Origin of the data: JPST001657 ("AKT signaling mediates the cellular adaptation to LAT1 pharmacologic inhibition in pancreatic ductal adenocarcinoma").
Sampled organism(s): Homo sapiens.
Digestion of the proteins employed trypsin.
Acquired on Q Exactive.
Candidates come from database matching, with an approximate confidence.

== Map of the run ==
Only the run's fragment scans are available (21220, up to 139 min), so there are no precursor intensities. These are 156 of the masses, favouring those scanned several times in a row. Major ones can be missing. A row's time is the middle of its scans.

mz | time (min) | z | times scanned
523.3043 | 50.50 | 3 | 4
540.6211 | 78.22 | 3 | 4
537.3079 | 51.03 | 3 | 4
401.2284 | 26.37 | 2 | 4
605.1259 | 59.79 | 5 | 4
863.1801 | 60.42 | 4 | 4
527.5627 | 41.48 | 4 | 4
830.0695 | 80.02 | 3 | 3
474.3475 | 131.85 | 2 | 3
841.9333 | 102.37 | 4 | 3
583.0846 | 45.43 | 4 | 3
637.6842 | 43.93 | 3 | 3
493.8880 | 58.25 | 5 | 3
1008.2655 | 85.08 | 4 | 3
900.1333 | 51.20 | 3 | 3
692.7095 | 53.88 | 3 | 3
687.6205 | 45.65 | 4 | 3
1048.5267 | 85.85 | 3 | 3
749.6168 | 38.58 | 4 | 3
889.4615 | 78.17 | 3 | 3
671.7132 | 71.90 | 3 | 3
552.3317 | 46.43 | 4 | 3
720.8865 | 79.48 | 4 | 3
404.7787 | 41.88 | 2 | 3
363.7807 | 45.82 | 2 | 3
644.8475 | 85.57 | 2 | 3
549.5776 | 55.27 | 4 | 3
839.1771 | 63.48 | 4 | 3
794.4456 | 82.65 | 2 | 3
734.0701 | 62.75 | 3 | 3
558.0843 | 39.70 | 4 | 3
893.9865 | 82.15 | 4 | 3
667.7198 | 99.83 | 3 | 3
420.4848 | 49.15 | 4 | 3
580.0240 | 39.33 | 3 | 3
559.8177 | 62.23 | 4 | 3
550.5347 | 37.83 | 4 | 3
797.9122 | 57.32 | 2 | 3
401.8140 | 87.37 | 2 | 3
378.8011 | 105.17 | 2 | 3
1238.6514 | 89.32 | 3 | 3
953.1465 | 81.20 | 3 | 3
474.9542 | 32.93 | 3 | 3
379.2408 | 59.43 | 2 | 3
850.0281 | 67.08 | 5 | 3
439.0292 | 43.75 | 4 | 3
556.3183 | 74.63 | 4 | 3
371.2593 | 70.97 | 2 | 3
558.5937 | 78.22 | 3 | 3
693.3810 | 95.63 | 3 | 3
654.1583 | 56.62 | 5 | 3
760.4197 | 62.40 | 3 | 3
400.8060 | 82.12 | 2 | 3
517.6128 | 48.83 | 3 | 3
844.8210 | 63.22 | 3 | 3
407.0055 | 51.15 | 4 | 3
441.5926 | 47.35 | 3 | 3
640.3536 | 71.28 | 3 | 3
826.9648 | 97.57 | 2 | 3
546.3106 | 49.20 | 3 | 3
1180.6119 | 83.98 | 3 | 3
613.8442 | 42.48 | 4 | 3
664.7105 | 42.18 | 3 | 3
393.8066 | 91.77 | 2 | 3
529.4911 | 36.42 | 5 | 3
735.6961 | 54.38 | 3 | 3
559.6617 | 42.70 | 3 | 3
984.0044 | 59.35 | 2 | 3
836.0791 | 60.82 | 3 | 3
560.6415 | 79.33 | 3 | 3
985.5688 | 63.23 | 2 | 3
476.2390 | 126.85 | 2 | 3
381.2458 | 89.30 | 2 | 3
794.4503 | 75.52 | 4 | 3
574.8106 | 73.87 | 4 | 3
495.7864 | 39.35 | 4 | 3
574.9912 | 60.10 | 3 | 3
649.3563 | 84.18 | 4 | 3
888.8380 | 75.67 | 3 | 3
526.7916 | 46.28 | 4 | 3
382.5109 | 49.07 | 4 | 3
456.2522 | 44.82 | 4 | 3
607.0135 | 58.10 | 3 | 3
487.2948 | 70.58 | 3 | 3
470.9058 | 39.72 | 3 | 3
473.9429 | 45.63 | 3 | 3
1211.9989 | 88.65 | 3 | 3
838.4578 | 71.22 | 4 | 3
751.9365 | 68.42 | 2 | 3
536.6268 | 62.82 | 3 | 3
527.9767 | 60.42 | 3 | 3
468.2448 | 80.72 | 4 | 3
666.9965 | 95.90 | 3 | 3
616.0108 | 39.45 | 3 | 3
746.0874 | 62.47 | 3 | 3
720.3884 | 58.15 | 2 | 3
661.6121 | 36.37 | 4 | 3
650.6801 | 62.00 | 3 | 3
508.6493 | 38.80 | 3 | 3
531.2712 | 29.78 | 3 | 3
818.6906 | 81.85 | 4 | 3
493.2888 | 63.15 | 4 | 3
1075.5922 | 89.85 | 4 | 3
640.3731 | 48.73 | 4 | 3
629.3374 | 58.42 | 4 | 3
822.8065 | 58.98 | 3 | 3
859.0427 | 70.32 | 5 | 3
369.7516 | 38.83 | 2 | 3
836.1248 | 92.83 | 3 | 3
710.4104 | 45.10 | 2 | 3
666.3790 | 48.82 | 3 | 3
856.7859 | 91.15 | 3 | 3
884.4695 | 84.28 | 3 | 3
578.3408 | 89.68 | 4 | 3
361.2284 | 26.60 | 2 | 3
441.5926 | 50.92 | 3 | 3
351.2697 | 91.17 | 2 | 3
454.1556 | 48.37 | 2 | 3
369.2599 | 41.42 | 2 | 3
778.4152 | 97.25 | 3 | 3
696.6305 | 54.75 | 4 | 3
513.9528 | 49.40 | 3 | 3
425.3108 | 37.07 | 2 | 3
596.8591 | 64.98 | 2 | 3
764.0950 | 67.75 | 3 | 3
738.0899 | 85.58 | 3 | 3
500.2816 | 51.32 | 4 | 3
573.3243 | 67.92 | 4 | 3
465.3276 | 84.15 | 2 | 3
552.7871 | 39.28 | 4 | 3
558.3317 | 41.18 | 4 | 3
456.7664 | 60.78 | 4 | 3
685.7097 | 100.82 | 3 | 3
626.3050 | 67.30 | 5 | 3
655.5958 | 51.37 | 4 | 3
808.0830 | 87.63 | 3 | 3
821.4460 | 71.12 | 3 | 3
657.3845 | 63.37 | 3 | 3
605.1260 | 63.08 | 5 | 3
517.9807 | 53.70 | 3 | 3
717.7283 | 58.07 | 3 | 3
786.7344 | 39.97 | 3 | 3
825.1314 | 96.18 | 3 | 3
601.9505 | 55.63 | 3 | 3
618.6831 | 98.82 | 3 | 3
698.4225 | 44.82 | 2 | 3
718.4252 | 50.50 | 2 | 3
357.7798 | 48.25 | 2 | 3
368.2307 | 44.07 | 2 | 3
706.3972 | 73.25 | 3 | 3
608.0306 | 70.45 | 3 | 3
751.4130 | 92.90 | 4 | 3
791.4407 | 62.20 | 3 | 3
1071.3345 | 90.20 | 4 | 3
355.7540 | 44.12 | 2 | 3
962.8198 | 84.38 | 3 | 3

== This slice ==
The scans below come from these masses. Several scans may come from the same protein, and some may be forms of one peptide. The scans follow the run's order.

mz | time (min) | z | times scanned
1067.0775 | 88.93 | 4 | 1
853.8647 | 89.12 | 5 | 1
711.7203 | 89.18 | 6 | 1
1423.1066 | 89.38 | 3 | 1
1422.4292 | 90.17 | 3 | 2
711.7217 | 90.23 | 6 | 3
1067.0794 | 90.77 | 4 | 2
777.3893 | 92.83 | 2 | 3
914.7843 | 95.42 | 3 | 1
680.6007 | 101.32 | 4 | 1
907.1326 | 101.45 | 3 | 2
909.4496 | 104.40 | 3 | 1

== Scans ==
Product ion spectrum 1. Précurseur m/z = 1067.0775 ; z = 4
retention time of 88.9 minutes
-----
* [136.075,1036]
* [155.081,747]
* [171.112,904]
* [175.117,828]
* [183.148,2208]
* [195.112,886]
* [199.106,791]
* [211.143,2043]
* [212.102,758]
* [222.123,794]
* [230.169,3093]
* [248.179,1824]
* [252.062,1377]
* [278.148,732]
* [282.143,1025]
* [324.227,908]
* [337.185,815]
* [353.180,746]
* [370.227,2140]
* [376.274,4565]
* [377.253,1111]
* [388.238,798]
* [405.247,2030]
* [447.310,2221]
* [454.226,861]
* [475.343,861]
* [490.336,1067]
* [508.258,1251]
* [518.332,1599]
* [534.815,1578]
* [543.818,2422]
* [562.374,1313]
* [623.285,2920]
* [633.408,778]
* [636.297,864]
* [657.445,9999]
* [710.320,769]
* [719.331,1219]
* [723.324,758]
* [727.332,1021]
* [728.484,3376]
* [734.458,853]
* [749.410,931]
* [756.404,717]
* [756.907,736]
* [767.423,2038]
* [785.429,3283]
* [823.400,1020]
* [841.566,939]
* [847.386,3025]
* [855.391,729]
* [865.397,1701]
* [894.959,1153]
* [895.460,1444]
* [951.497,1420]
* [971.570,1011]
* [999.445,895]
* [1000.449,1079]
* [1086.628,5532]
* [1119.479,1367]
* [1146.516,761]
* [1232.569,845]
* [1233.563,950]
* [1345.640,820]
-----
Labelled peaks: internal GGP = 212.102; intact tag = 230.169; internal PPS = 282.143; internal PLL = 324.227; internal PPSA = 353.180; b2-H3PO4 = 370.227; y1 = 376.274; internal PPPL = 405.247; internal PPSAT = 454.226; y2 = 475.343; internal PPPLL = 518.332; y9-H2O²⁺ = 534.815; y9²⁺ = 543.818; y3 = 562.374; y4 = 633.408; b4 = 636.297; b5-H2O = 719.331; y5 = 734.458; b6-H3PO4 = 767.423; b6-H2O = 847.386; b6 = 865.397; y8-H2O = 971.570; y9 = 1086.628
Top candidate: (tmt)-AS(ph)PATQPPPLLPPSATGPDATVGGPAPTPLLPPSATASVK(tmt)
Confidence: 60%
Competing matches: none
From: KH domain-containing, RNA-binding, signal transduction-associated protein 1 (KHDRBS1, Q07666), if the peptide is right

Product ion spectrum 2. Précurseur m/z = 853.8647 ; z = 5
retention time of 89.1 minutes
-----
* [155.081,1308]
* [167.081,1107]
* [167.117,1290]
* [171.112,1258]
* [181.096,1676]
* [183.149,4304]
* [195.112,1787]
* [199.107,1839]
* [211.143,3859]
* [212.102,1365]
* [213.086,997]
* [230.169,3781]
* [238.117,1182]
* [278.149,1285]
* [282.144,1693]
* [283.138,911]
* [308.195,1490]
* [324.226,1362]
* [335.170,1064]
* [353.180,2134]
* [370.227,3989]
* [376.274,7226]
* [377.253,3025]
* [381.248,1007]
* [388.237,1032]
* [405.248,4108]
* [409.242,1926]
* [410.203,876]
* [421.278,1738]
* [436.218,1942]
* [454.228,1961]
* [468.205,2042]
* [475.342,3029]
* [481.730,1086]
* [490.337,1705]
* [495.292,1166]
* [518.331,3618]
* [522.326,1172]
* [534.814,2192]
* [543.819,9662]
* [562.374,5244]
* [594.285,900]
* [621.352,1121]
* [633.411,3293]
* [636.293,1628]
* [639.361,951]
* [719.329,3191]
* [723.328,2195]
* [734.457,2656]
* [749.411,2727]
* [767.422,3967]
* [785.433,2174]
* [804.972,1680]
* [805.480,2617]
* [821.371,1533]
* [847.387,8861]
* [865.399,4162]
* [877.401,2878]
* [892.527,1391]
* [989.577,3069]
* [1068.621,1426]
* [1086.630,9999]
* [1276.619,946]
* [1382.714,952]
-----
Labelled peaks: internal GP = 155.081; internal PP-CO = 167.117; internal PT-CO = 171.112; internal PT-H2O = 181.096; internal PL-CO = 183.149; internal PP = 195.112; internal PT = 199.107; internal PL = 211.143; internal GGP = 212.102; internal PD = 213.086; intact tag = 230.169; internal PPS = 282.144; internal GGPA = 283.138; internal PPL = 308.195; internal PLL = 324.226; internal PPSA = 353.180; b2-H3PO4 = 370.227; y1 = 376.274; internal PPPL = 405.248; internal PTPL = 409.242; internal PPLL = 421.278; internal PPSAT = 454.228; b2 = 468.205; y2 = 475.342; y8²⁺ = 495.292; internal PPPLL = 518.331; internal PTPLL = 522.326; y9-H2O²⁺ = 534.814; y9²⁺ = 543.819; y3 = 562.374; y4 = 633.411; b4 = 636.293; b5-H3PO4 = 639.361; b5-H2O = 719.329; y5 = 734.457; b6-H3PO4 = 767.422; b6-H2O = 847.387; b6 = 865.399; y7 = 892.527; y8 = 989.577; y9-H2O = 1068.621; y9 = 1086.630; b11 = 1382.714
Top candidate: (tmt)-AS(ph)PATQPPPLLPPSATGPDATVGGPAPTPLLPPSATASVK(tmt)
Confidence: 90%
Competing matches: none
From: KH domain-containing, RNA-binding, signal transduction-associated protein 1 (KHDRBS1, Q07666)

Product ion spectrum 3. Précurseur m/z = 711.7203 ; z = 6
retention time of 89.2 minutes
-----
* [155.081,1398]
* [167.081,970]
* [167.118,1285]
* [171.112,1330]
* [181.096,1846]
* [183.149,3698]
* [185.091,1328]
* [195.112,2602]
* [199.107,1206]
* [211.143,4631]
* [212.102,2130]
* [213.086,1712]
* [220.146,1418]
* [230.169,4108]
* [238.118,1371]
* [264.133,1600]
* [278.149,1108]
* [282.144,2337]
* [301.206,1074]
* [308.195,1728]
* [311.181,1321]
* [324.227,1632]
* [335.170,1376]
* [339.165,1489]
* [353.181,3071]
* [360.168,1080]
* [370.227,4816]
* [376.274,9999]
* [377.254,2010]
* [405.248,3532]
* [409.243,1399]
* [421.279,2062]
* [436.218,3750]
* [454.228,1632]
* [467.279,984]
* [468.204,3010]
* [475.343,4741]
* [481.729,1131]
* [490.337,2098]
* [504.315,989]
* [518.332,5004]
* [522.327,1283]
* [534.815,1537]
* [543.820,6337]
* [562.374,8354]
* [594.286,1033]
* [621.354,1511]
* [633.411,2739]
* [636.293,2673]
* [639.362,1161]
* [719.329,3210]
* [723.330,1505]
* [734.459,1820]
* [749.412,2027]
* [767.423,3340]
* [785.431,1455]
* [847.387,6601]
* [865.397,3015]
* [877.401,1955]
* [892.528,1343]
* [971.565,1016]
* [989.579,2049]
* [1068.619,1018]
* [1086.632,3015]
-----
The same neutral mass as scan 2, at another charge and at about the same time. The peaks in common include scan 2's y2, y3, y4, y5, y7, y8, y9 and y9²⁺.
Labelled peaks: internal GP = 155.081; internal PS-H2O = 167.081; internal PP-CO = 167.118; internal PT-CO = 171.112; internal PT-H2O = 181.096; internal PL-CO = 183.149; internal PS = 185.091; internal PP = 195.112; internal PT = 199.107; internal PL = 211.143; internal GGP = 212.102; internal PD = 213.086; intact tag = 230.169; internal PPS-H2O = 264.133; internal PPS = 282.144; b1 = 301.206; internal PPL = 308.195; internal PLL = 324.227; internal PPSA = 353.181; b2-H3PO4 = 370.227; y1 = 376.274; internal PPPL = 405.248; internal PTPL = 409.243; internal PPLL = 421.279; internal PPSAT = 454.228; b3-H3PO4 = 467.279; b2 = 468.204; y2 = 475.343; internal PPPLL = 518.332; internal PTPLL = 522.327; y9-H2O²⁺ = 534.815; y9²⁺ = 543.820; y3 = 562.374; y4 = 633.411; b4 = 636.293; b5-H3PO4 = 639.362; b5-H2O = 719.329; y5 = 734.459; b6-H3PO4 = 767.423; b6-H2O = 847.387; b6 = 865.397; y7 = 892.528; y8-H2O = 971.565; y8 = 989.579; y9-H2O = 1068.619; y9 = 1086.632
Top candidate: (tmt)-AS(ph)PATQPPPLLPPSATGPDATVGGPAPTPLLPPSATASVK(tmt)
Confidence: 90%
Competing matches: none
From: KH domain-containing, RNA-binding, signal transduction-associated protein 1 (KHDRBS1, Q07666)

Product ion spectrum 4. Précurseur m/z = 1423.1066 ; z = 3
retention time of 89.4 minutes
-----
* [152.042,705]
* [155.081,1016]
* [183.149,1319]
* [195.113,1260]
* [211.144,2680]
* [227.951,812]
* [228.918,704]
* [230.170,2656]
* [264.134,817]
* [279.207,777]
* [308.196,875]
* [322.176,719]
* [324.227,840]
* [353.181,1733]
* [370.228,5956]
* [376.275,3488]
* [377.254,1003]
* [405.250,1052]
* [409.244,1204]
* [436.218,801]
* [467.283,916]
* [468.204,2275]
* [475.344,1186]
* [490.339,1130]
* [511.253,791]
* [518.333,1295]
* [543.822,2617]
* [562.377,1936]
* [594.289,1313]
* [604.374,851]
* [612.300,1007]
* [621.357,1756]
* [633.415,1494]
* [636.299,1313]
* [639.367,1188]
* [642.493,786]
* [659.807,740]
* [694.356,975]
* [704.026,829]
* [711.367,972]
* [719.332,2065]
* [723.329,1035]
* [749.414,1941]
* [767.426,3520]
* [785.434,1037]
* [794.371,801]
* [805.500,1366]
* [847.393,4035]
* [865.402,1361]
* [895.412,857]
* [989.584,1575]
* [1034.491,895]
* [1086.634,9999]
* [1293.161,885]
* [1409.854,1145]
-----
Labelled peaks: internal GP = 155.081; internal PL-CO = 183.149; internal PP = 195.113; internal PL = 211.144; intact tag = 230.170; internal PPL = 308.196; internal PLL = 324.227; internal PPSA = 353.181; b2-H3PO4 = 370.228; y1 = 376.275; internal PPPL = 405.250; internal PTPL = 409.244; b3-H3PO4 = 467.283; b2 = 468.204; y2 = 475.344; internal PPSATG = 511.253; internal PPPLL = 518.333; y9²⁺ = 543.822; y3 = 562.377; y4 = 633.415; b4 = 636.299; b5-H3PO4 = 639.367; b5-H2O = 719.332; b6-H3PO4 = 767.426; y6 = 805.500; b6-H2O = 847.393; b6 = 865.402; y8 = 989.584; y9 = 1086.634; y12 = 1409.854
Top candidate: (tmt)-AS(ph)PATQPPPLLPPSATGPDATVGGPAPTPLLPPSATASVK(tmt) picked at isotope +2
Confidence: 90%
Competing matches: none
From: KH domain-containing, RNA-binding, signal transduction-associated protein 1 (KHDRBS1, Q07666)

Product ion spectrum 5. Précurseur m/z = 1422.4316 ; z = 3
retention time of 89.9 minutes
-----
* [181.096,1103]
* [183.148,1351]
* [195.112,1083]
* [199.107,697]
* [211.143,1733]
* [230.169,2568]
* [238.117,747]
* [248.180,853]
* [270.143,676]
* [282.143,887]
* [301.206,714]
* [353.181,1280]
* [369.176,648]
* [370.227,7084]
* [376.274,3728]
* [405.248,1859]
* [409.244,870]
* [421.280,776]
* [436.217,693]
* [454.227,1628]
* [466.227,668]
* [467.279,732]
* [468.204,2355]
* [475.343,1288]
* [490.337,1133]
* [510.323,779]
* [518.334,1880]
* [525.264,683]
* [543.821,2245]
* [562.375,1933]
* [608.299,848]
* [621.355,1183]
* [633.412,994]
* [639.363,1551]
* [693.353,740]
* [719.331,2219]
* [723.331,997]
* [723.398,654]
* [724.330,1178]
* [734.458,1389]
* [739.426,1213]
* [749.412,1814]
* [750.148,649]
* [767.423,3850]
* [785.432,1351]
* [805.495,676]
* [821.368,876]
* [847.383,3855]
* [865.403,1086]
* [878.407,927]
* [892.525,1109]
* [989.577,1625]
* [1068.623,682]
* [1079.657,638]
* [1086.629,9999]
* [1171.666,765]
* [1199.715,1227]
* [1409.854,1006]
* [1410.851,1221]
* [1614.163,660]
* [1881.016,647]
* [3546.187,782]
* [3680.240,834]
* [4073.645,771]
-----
The same neutral mass as scan 3, in a different charge state. Recurring here: scan 3's y2, y3, y4, y5, y7, y8, y9 and y9²⁺.
Labelled peaks: internal PT-H2O = 181.096; internal PL-CO = 183.148; internal PP = 195.112; internal PT = 199.107; internal PL = 211.143; intact tag = 230.169; internal PAT = 270.143; internal PPS = 282.143; b1 = 301.206; internal PPSA = 353.181; b2-H3PO4 = 370.227; y1 = 376.274; internal PPPL = 405.248; internal PTPL = 409.244; internal PPLL = 421.280; internal PPSAT = 454.227; b3-H3PO4 = 467.279; b2 = 468.204; y2 = 475.343; internal PPPLL = 518.334; internal PPSATA = 525.264; y9²⁺ = 543.821; y3 = 562.375; y4 = 633.412; b5-H3PO4 = 639.363; b5-H2O = 719.331; y5 = 734.458; b6-H3PO4 = 767.423; y6 = 805.495; b6-H2O = 847.383; b6 = 865.403; y7 = 892.525; y8 = 989.577; y9-H2O = 1068.623; y9 = 1086.629; b10-H3PO4 = 1171.666; y10 = 1199.715; y12 = 1409.854; y12 iso1 = 1410.851
Top candidate: (tmt)-AS(ph)PATQPPPLLPPSATGPDATVGGPAPTPLLPPSATASVK(tmt)
Confidence: 90%
Competing matches: none
From: KH domain-containing, RNA-binding, signal transduction-associated protein 1 (KHDRBS1, Q07666)

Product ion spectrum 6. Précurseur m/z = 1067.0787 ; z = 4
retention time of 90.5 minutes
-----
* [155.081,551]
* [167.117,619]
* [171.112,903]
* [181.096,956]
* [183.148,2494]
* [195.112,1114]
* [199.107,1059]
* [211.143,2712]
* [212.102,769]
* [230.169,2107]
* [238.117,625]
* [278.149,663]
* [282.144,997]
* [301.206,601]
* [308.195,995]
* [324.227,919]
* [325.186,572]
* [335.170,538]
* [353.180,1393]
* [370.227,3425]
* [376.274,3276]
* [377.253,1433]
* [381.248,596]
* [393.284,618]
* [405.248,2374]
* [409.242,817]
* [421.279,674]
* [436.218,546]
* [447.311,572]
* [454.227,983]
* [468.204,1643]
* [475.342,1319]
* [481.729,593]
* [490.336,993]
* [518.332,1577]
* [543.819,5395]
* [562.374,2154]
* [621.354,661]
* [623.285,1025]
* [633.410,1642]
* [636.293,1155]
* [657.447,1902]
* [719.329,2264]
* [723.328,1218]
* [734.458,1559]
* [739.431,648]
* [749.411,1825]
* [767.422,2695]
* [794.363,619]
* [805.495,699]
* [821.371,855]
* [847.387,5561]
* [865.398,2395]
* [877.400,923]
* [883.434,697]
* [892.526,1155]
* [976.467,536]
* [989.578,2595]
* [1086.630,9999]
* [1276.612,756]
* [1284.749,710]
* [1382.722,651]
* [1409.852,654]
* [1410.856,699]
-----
The same neutral mass as scan 2, in a different charge state. Recurring here: that scan's y2, y3, y4, y5, y7, y8, y9 and y9²⁺.
Labelled peaks: internal GP = 155.081; internal PP-CO = 167.117; internal PT-CO = 171.112; internal PT-H2O = 181.096; internal PL-CO = 183.148; internal PP = 195.112; internal PT = 199.107; internal PL = 211.143; internal GGP = 212.102; intact tag = 230.169; internal PPS = 282.144; b1 = 301.206; internal PPL = 308.195; internal PLL = 324.227; internal PPSA = 353.180; b2-H3PO4 = 370.227; y1 = 376.274; internal PPPL = 405.248; internal PTPL = 409.242; internal PPLL = 421.279; internal PPSAT = 454.227; b2 = 468.204; y2 = 475.342; internal PPPLL = 518.332; y9²⁺ = 543.819; y3 = 562.374; y4 = 633.410; b4 = 636.293; b5-H2O = 719.329; y5 = 734.458; b6-H3PO4 = 767.422; y6 = 805.495; b6-H2O = 847.387; b6 = 865.398; y7 = 892.526; y8 = 989.578; y9 = 1086.630; b11-H3PO4 = 1284.749; b11 = 1382.722; y12 = 1409.852; y12 iso1 = 1410.856
Top candidate: (tmt)-AS(ph)PATQPPPLLPPSATGPDATVGGPAPTPLLPPSATASVK(tmt)
Confidence: 90%
Competing matches: none
From: KH domain-containing, RNA-binding, signal transduction-associated protein 1 (KHDRBS1, Q07666)

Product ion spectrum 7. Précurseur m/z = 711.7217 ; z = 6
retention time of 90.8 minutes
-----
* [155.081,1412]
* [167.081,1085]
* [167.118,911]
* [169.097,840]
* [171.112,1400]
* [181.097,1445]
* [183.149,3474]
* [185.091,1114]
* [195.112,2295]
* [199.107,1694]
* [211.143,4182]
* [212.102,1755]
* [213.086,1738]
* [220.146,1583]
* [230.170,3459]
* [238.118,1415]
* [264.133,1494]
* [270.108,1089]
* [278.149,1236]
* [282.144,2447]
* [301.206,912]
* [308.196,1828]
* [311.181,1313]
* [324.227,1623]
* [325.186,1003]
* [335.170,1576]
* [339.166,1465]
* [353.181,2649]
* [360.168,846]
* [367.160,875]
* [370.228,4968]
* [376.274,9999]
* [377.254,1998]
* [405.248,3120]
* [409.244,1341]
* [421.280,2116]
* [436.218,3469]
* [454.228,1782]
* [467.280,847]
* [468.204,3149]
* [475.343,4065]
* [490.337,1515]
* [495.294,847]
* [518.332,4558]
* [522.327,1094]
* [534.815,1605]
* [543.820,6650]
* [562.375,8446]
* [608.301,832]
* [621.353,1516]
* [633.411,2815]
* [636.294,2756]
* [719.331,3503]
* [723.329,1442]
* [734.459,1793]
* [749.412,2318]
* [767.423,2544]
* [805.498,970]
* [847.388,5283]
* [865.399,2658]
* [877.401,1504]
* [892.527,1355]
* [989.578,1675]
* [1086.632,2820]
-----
Same neutral mass as scan 2, in a different charge state, but 2 min later. Recurring here: that scan's y3, y4, y5, y7, y8, y8²⁺, y9 and y9²⁺.
Labelled peaks: internal GP = 155.081; internal PS-H2O = 167.081; internal PP-CO = 167.118; internal PA = 169.097; internal PT-CO = 171.112; internal PT-H2O = 181.097; internal PL-CO = 183.149; internal PS = 185.091; internal PP = 195.112; internal PT = 199.107; internal PL = 211.143; internal GGP = 212.102; internal PD = 213.086; intact tag = 230.170; internal PPS-H2O = 264.133; internal GPD = 270.108; internal PPS = 282.144; b1 = 301.206; internal PPL = 308.196; internal PLL = 324.227; internal PPSA = 353.181; b2-H3PO4 = 370.228; y1 = 376.274; internal PPPL = 405.248; internal PTPL = 409.244; internal PPLL = 421.280; internal PPSAT = 454.228; b3-H3PO4 = 467.280; b2 = 468.204; y2 = 475.343; y8²⁺ = 495.294; internal PPPLL = 518.332; internal PTPLL = 522.327; y9-H2O²⁺ = 534.815; y9²⁺ = 543.820; y3 = 562.375; a4 = 608.301; y4 = 633.411; b4 = 636.294; b5-H2O = 719.331; y5 = 734.459; b6-H3PO4 = 767.423; y6 = 805.498; b6-H2O = 847.388; b6 = 865.399; y7 = 892.527; y8 = 989.578; y9 = 1086.632
Top candidate: (tmt)-AS(ph)PATQPPPLLPPSATGPDATVGGPAPTPLLPPSATASVK(tmt)
Confidence: 90%
Competing matches: none
From: KH domain-containing, RNA-binding, signal transduction-associated protein 1 (KHDRBS1, Q07666)

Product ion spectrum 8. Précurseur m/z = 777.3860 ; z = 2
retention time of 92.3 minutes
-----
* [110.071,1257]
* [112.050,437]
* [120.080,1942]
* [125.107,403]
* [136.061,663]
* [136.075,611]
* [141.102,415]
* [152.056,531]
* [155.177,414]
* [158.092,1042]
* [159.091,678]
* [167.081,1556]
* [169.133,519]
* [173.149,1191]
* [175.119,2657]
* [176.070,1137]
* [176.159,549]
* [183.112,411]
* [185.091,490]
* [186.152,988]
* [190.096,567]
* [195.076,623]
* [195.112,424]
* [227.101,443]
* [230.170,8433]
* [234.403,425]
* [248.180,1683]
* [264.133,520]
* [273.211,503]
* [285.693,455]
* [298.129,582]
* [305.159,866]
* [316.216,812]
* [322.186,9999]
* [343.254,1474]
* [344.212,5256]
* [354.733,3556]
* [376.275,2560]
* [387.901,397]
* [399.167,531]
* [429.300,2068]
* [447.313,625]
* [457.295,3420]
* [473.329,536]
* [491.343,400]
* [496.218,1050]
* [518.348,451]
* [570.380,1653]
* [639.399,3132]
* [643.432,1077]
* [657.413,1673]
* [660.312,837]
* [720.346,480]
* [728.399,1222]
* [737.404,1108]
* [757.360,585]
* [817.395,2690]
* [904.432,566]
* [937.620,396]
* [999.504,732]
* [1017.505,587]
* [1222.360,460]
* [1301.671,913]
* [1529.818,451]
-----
Labelled peaks: imm(F) = 120.080; y1-NH3 = 158.092; imm(W) = 159.091; y1 = 175.119; internal PP = 195.112; intact tag = 230.170; y2-NH3 = 305.159; a1 = 316.216; y2 = 322.186; b1 = 344.212; internal PWD = 399.167; a2 = 429.300; b2 = 457.295; internal PPWD = 496.218; b3 = 570.380; b4-H3PO4 = 639.399; y5 = 720.346; parent-H3PO4²⁺ = 728.399; y6 = 817.395; y8-H3PO4 = 999.504
Top candidate: (tmt)-NIIS(ph)PPWDFR
Confidence: 99%
Competing matches: none
From: Cell division cycle protein 16 homolog (CDC16, Q13042)

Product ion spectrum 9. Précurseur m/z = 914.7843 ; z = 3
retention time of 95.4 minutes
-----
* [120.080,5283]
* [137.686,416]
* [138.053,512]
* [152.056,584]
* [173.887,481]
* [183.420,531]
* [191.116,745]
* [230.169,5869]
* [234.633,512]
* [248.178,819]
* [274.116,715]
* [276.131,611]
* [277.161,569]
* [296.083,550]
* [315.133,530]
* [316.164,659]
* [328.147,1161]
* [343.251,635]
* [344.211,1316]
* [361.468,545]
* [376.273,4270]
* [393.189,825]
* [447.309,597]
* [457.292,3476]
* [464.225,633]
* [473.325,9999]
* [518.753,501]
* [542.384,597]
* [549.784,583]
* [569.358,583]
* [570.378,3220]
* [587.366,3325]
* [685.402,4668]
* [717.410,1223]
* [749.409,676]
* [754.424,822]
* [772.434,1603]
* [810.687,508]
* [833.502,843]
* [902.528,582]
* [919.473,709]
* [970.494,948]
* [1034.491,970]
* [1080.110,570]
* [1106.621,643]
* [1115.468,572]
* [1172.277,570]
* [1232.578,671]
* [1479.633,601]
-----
Labelled peaks: imm(F) = 120.080; intact tag = 230.169; internal FAG = 276.131; b1 = 344.211; y1 = 376.273; b2 = 457.292; y2 = 473.325; a3 = 542.384; y3-H2O = 569.358; b3 = 570.378; y3 = 587.366; b4 = 685.402; b5-H2O = 754.424; b5 = 772.434; y5 = 833.502; y6-H3PO4 = 902.528; b6 = 919.473; b7-CH4SO = 970.494; b7 = 1034.491; y8-H3PO4 = 1106.621
Top candidate: (tmt)-NLIDSM(ox)DQSAFAGFS(ph)FVNPK(tmt)
Confidence: 95%
Competing matches: none
From: Protein kinase C delta type (PRKCD, Q05655)

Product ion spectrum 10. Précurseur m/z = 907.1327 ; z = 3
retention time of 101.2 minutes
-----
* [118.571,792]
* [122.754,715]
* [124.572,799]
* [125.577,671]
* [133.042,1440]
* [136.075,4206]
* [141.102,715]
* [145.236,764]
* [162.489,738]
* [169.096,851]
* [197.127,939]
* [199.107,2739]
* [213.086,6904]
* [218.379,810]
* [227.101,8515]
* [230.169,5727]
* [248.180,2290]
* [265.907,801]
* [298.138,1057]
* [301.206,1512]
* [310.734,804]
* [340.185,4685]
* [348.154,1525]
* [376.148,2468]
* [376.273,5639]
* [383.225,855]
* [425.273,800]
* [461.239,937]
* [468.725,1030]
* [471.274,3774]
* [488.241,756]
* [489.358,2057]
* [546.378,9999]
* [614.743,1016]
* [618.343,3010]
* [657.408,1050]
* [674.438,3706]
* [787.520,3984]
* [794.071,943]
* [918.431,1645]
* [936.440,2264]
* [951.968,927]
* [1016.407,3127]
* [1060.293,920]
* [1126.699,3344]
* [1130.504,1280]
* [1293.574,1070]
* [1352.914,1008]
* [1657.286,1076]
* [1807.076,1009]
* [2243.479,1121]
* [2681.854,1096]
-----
Labelled peaks: imm(C(cam)) = 133.042; imm(Y) = 136.075; internal AP-CO = 141.102; internal AP = 169.096; internal TP = 199.107; internal PD = 213.086; internal PE = 227.101; intact tag = 230.169; internal APE = 298.138; b1 = 301.206; internal PEI = 340.185; internal PDY = 376.148; y1 = 376.273; b3-H3PO4 = 471.274; y2 = 489.358; y3 = 546.378; b4-H3PO4 = 618.343; y4-NH3 = 657.408; y4 = 674.438; y5 = 787.520; b7-H3PO4 = 936.440; b7-H2O = 1016.407; y8 = 1126.699
Top candidate: (tmt)-AST(ph)FC(cam)GTPDYIAPEILQGLK(tmt)
Confidence: 55%
Competing matches: (tmt)-AS(ph)TFC(cam)GTPDYIAPEILQGLK(tmt) [40%]
From: Protein kinase C delta type (PRKCD, Q05655)

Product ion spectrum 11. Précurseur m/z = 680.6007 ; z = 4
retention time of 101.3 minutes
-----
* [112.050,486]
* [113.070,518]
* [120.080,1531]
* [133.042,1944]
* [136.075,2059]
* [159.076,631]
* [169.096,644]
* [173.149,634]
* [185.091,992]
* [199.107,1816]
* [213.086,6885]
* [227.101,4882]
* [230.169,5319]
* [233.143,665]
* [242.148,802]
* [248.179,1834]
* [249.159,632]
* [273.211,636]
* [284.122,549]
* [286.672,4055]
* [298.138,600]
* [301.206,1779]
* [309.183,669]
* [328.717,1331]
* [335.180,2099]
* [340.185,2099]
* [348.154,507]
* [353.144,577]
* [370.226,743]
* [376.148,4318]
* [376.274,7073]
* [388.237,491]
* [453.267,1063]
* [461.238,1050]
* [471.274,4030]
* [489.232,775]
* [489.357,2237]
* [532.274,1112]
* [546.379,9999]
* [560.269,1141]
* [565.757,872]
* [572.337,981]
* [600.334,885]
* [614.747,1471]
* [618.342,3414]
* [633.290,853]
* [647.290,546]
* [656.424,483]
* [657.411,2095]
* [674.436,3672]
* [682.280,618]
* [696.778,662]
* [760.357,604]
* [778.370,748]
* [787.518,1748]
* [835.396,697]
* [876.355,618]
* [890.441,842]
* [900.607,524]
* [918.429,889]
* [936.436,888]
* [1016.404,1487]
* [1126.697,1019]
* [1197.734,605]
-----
Labelled peaks: imm(F) = 120.080; imm(C(cam)) = 133.042; imm(Y) = 136.075; internal GT = 159.076; internal AP = 169.096; internal PD-CO = 185.091; internal TP = 199.107; internal PD = 213.086; internal PE = 227.101; intact tag = 230.169; internal LQ = 242.148; a1 = 273.211; internal APE = 298.138; b1 = 301.206; internal PEI = 340.185; b2-H2O = 370.226; internal PDY = 376.148; y1 = 376.274; b2 = 388.237; internal PEIL = 453.267; b3-H3PO4 = 471.274; internal PDYI = 489.232; y2 = 489.357; y3 = 546.379; internal PDYIA = 560.269; b4-H3PO4 = 618.342; y4-H2O = 656.424; y4-NH3 = 657.411; y4 = 674.436; b5-H3PO4 = 778.370; y5 = 787.518; b6-H3PO4 = 835.396; b5 = 876.355; y6 = 900.607; b7-H3PO4 = 936.436; b7-H2O = 1016.404; y8 = 1126.697; y9 = 1197.734
Top candidate: (tmt)-AST(ph)FC(cam)GTPDYIAPEILQGLK(tmt)
Confidence: 85%
Competing matches: (tmt)-AS(ph)TFC(cam)GTPDYIAPEILQGLK(tmt) [15%]
From: Protein kinase C delta type (PRKCD, Q05655)

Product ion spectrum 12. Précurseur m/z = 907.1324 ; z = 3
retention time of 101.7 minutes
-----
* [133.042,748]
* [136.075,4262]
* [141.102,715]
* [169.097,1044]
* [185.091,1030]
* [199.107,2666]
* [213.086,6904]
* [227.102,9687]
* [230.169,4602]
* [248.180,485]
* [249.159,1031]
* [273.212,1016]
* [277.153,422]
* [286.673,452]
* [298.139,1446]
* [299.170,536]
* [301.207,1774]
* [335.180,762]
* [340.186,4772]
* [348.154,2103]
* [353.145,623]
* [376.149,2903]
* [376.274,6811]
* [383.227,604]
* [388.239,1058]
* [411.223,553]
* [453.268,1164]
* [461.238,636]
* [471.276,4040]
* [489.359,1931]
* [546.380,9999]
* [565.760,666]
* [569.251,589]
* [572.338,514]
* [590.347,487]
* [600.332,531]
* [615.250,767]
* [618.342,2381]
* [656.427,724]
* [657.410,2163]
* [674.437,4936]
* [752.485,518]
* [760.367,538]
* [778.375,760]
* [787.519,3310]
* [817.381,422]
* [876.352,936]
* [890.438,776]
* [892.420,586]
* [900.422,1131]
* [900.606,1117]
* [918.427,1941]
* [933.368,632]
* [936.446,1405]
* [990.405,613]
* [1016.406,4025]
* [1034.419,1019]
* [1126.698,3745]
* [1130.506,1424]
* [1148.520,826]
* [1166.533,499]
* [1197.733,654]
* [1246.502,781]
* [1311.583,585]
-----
The same neutral mass as scan 11, at another charge and at about the same time. The peaks in common include that scan's y1, y2, y3, y4, y5, y6, y8 and y9.
Labelled peaks: imm(C(cam)) = 133.042; imm(Y) = 136.075; internal AP-CO = 141.102; internal AP = 169.097; internal PD-CO = 185.091; internal TP = 199.107; internal PD = 213.086; internal PE = 227.102; intact tag = 230.169; internal YI-CO = 249.159; a1 = 273.212; internal YI = 277.153; internal APE = 298.139; internal LQG = 299.170; b1 = 301.207; internal PEI = 340.186; internal PDY = 376.149; y1 = 376.274; b2 = 388.239; internal IAPE = 411.223; internal PEIL = 453.268; b3-H3PO4 = 471.276; y2 = 489.359; y3 = 546.380; b3 = 569.251; b4-H3PO4 = 618.342; y4-H2O = 656.427; y4-NH3 = 657.410; y4 = 674.437; b5-H3PO4 = 778.375; y5 = 787.519; b5 = 876.352; y6 = 900.606; b6 = 933.368; b7-H3PO4 = 936.446; b7-H2O = 1016.406; b7 = 1034.419; y8 = 1126.698; b9-H3PO4 = 1148.520; y9 = 1197.733; b9 = 1246.502; b10-H3PO4 = 1311.583
Top candidate: (tmt)-AST(ph)FC(cam)GTPDYIAPEILQGLK(tmt)
Confidence: 95%
Competing matches: (tmt)-AS(ph)TFC(cam)GTPDYIAPEILQGLK(tmt) [5%]
From: Protein kinase C delta type (PRKCD, Q05655)

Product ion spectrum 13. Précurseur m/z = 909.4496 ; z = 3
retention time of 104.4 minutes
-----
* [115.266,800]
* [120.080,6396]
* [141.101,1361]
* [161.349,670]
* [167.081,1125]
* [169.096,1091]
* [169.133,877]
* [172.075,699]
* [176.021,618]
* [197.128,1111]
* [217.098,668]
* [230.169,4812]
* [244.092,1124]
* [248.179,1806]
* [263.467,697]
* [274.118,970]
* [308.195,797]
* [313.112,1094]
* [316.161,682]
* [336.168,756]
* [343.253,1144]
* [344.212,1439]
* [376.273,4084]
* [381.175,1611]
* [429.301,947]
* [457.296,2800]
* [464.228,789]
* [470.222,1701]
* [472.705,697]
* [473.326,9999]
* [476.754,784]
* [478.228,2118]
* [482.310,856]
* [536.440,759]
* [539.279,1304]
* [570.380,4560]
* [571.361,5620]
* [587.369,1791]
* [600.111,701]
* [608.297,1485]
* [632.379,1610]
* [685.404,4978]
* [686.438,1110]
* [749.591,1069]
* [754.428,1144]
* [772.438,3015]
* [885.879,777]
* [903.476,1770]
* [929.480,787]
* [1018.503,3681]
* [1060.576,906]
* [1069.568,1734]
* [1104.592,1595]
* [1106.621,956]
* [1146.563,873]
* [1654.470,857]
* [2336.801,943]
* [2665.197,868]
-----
Relative to scan 9, the neutral mass is about 16.00 Da lighter. The peaks in common include that scan's b1, b2, b3, b4, b5, y1, y2 and y3. Moved by the same mass: that scan's b6 to 903.476, b7 to 1018.503.
Labelled peaks: imm(F) = 120.080; intact tag = 230.169; internal DQ = 244.092; b1 = 344.212; y1 = 376.273; a2 = 429.301; b2 = 457.296; y2 = 473.326; b3 = 570.380; y3 = 587.369; b4 = 685.404; y4 = 686.438; b5-H2O = 754.428; b5 = 772.438; b6 = 903.476; b7 = 1018.503; y8-H3PO4 = 1106.621; b8 = 1146.563
Top candidate: (tmt)-NLIDSMDQSAFAGFS(ph)FVNPK(tmt)
Confidence: 50%
Competing matches: (tmt)-NLIDSMDQS(ph)AFAGFSFVNPK(tmt) [50%]
From: Protein kinase C delta type (PRKCD, Q05655)

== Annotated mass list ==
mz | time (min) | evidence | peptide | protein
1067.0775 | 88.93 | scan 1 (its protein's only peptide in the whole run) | (tmt)-AS(ph)PATQPPPLLPPSATGPDATVGGPAPTPLLPPSATASVK(tmt) (uncertain) | KHDRBS1, if the peptide is right (rests on one peptide)
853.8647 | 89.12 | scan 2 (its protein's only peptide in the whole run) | (tmt)-AS(ph)PATQPPPLLPPSATGPDATVGGPAPTPLLPPSATASVK(tmt) | KHDRBS1 (rests on one peptide)
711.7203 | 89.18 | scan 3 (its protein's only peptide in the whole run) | (tmt)-AS(ph)PATQPPPLLPPSATGPDATVGGPAPTPLLPPSATASVK(tmt) | KHDRBS1 (rests on one peptide)
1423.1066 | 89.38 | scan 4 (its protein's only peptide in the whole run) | (tmt)-AS(ph)PATQPPPLLPPSATGPDATVGGPAPTPLLPPSATASVK(tmt) picked at isotope +2 | KHDRBS1 (rests on one peptide)
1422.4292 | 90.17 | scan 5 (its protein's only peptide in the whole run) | (tmt)-AS(ph)PATQPPPLLPPSATGPDATVGGPAPTPLLPPSATASVK(tmt) | KHDRBS1 (rests on one peptide)
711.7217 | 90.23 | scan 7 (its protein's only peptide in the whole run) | (tmt)-AS(ph)PATQPPPLLPPSATGPDATVGGPAPTPLLPPSATASVK(tmt) | KHDRBS1 (rests on one peptide)
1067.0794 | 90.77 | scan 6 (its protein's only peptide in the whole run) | (tmt)-AS(ph)PATQPPPLLPPSATGPDATVGGPAPTPLLPPSATASVK(tmt) | KHDRBS1 (rests on one peptide)
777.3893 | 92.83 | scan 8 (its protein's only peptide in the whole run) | (tmt)-NIIS(ph)PPWDFR | CDC16 (rests on one peptide)
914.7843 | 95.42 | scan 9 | (tmt)-NLIDSM(ox)DQSAFAGFS(ph)FVNPK(tmt) | PRKCD
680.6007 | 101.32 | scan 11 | (tmt)-AST(ph)FC(cam)GTPDYIAPEILQGLK(tmt) (site uncertain) | PRKCD
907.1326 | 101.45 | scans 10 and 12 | (tmt)-AST(ph)FC(cam)GTPDYIAPEILQGLK(tmt) (site uncertain) | PRKCD
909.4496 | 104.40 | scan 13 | (tmt)-NLIDSMDQSAFAGFS(ph)FVNPK(tmt) (site uncertain) | PRKCD

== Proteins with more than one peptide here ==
- Scans 9, 10, 11, 12 and 13: 2 peptides of Protein kinase C delta type (PRKCD, Q05655). These scans cover residues 505-524 and 650-669 of its 676 residues.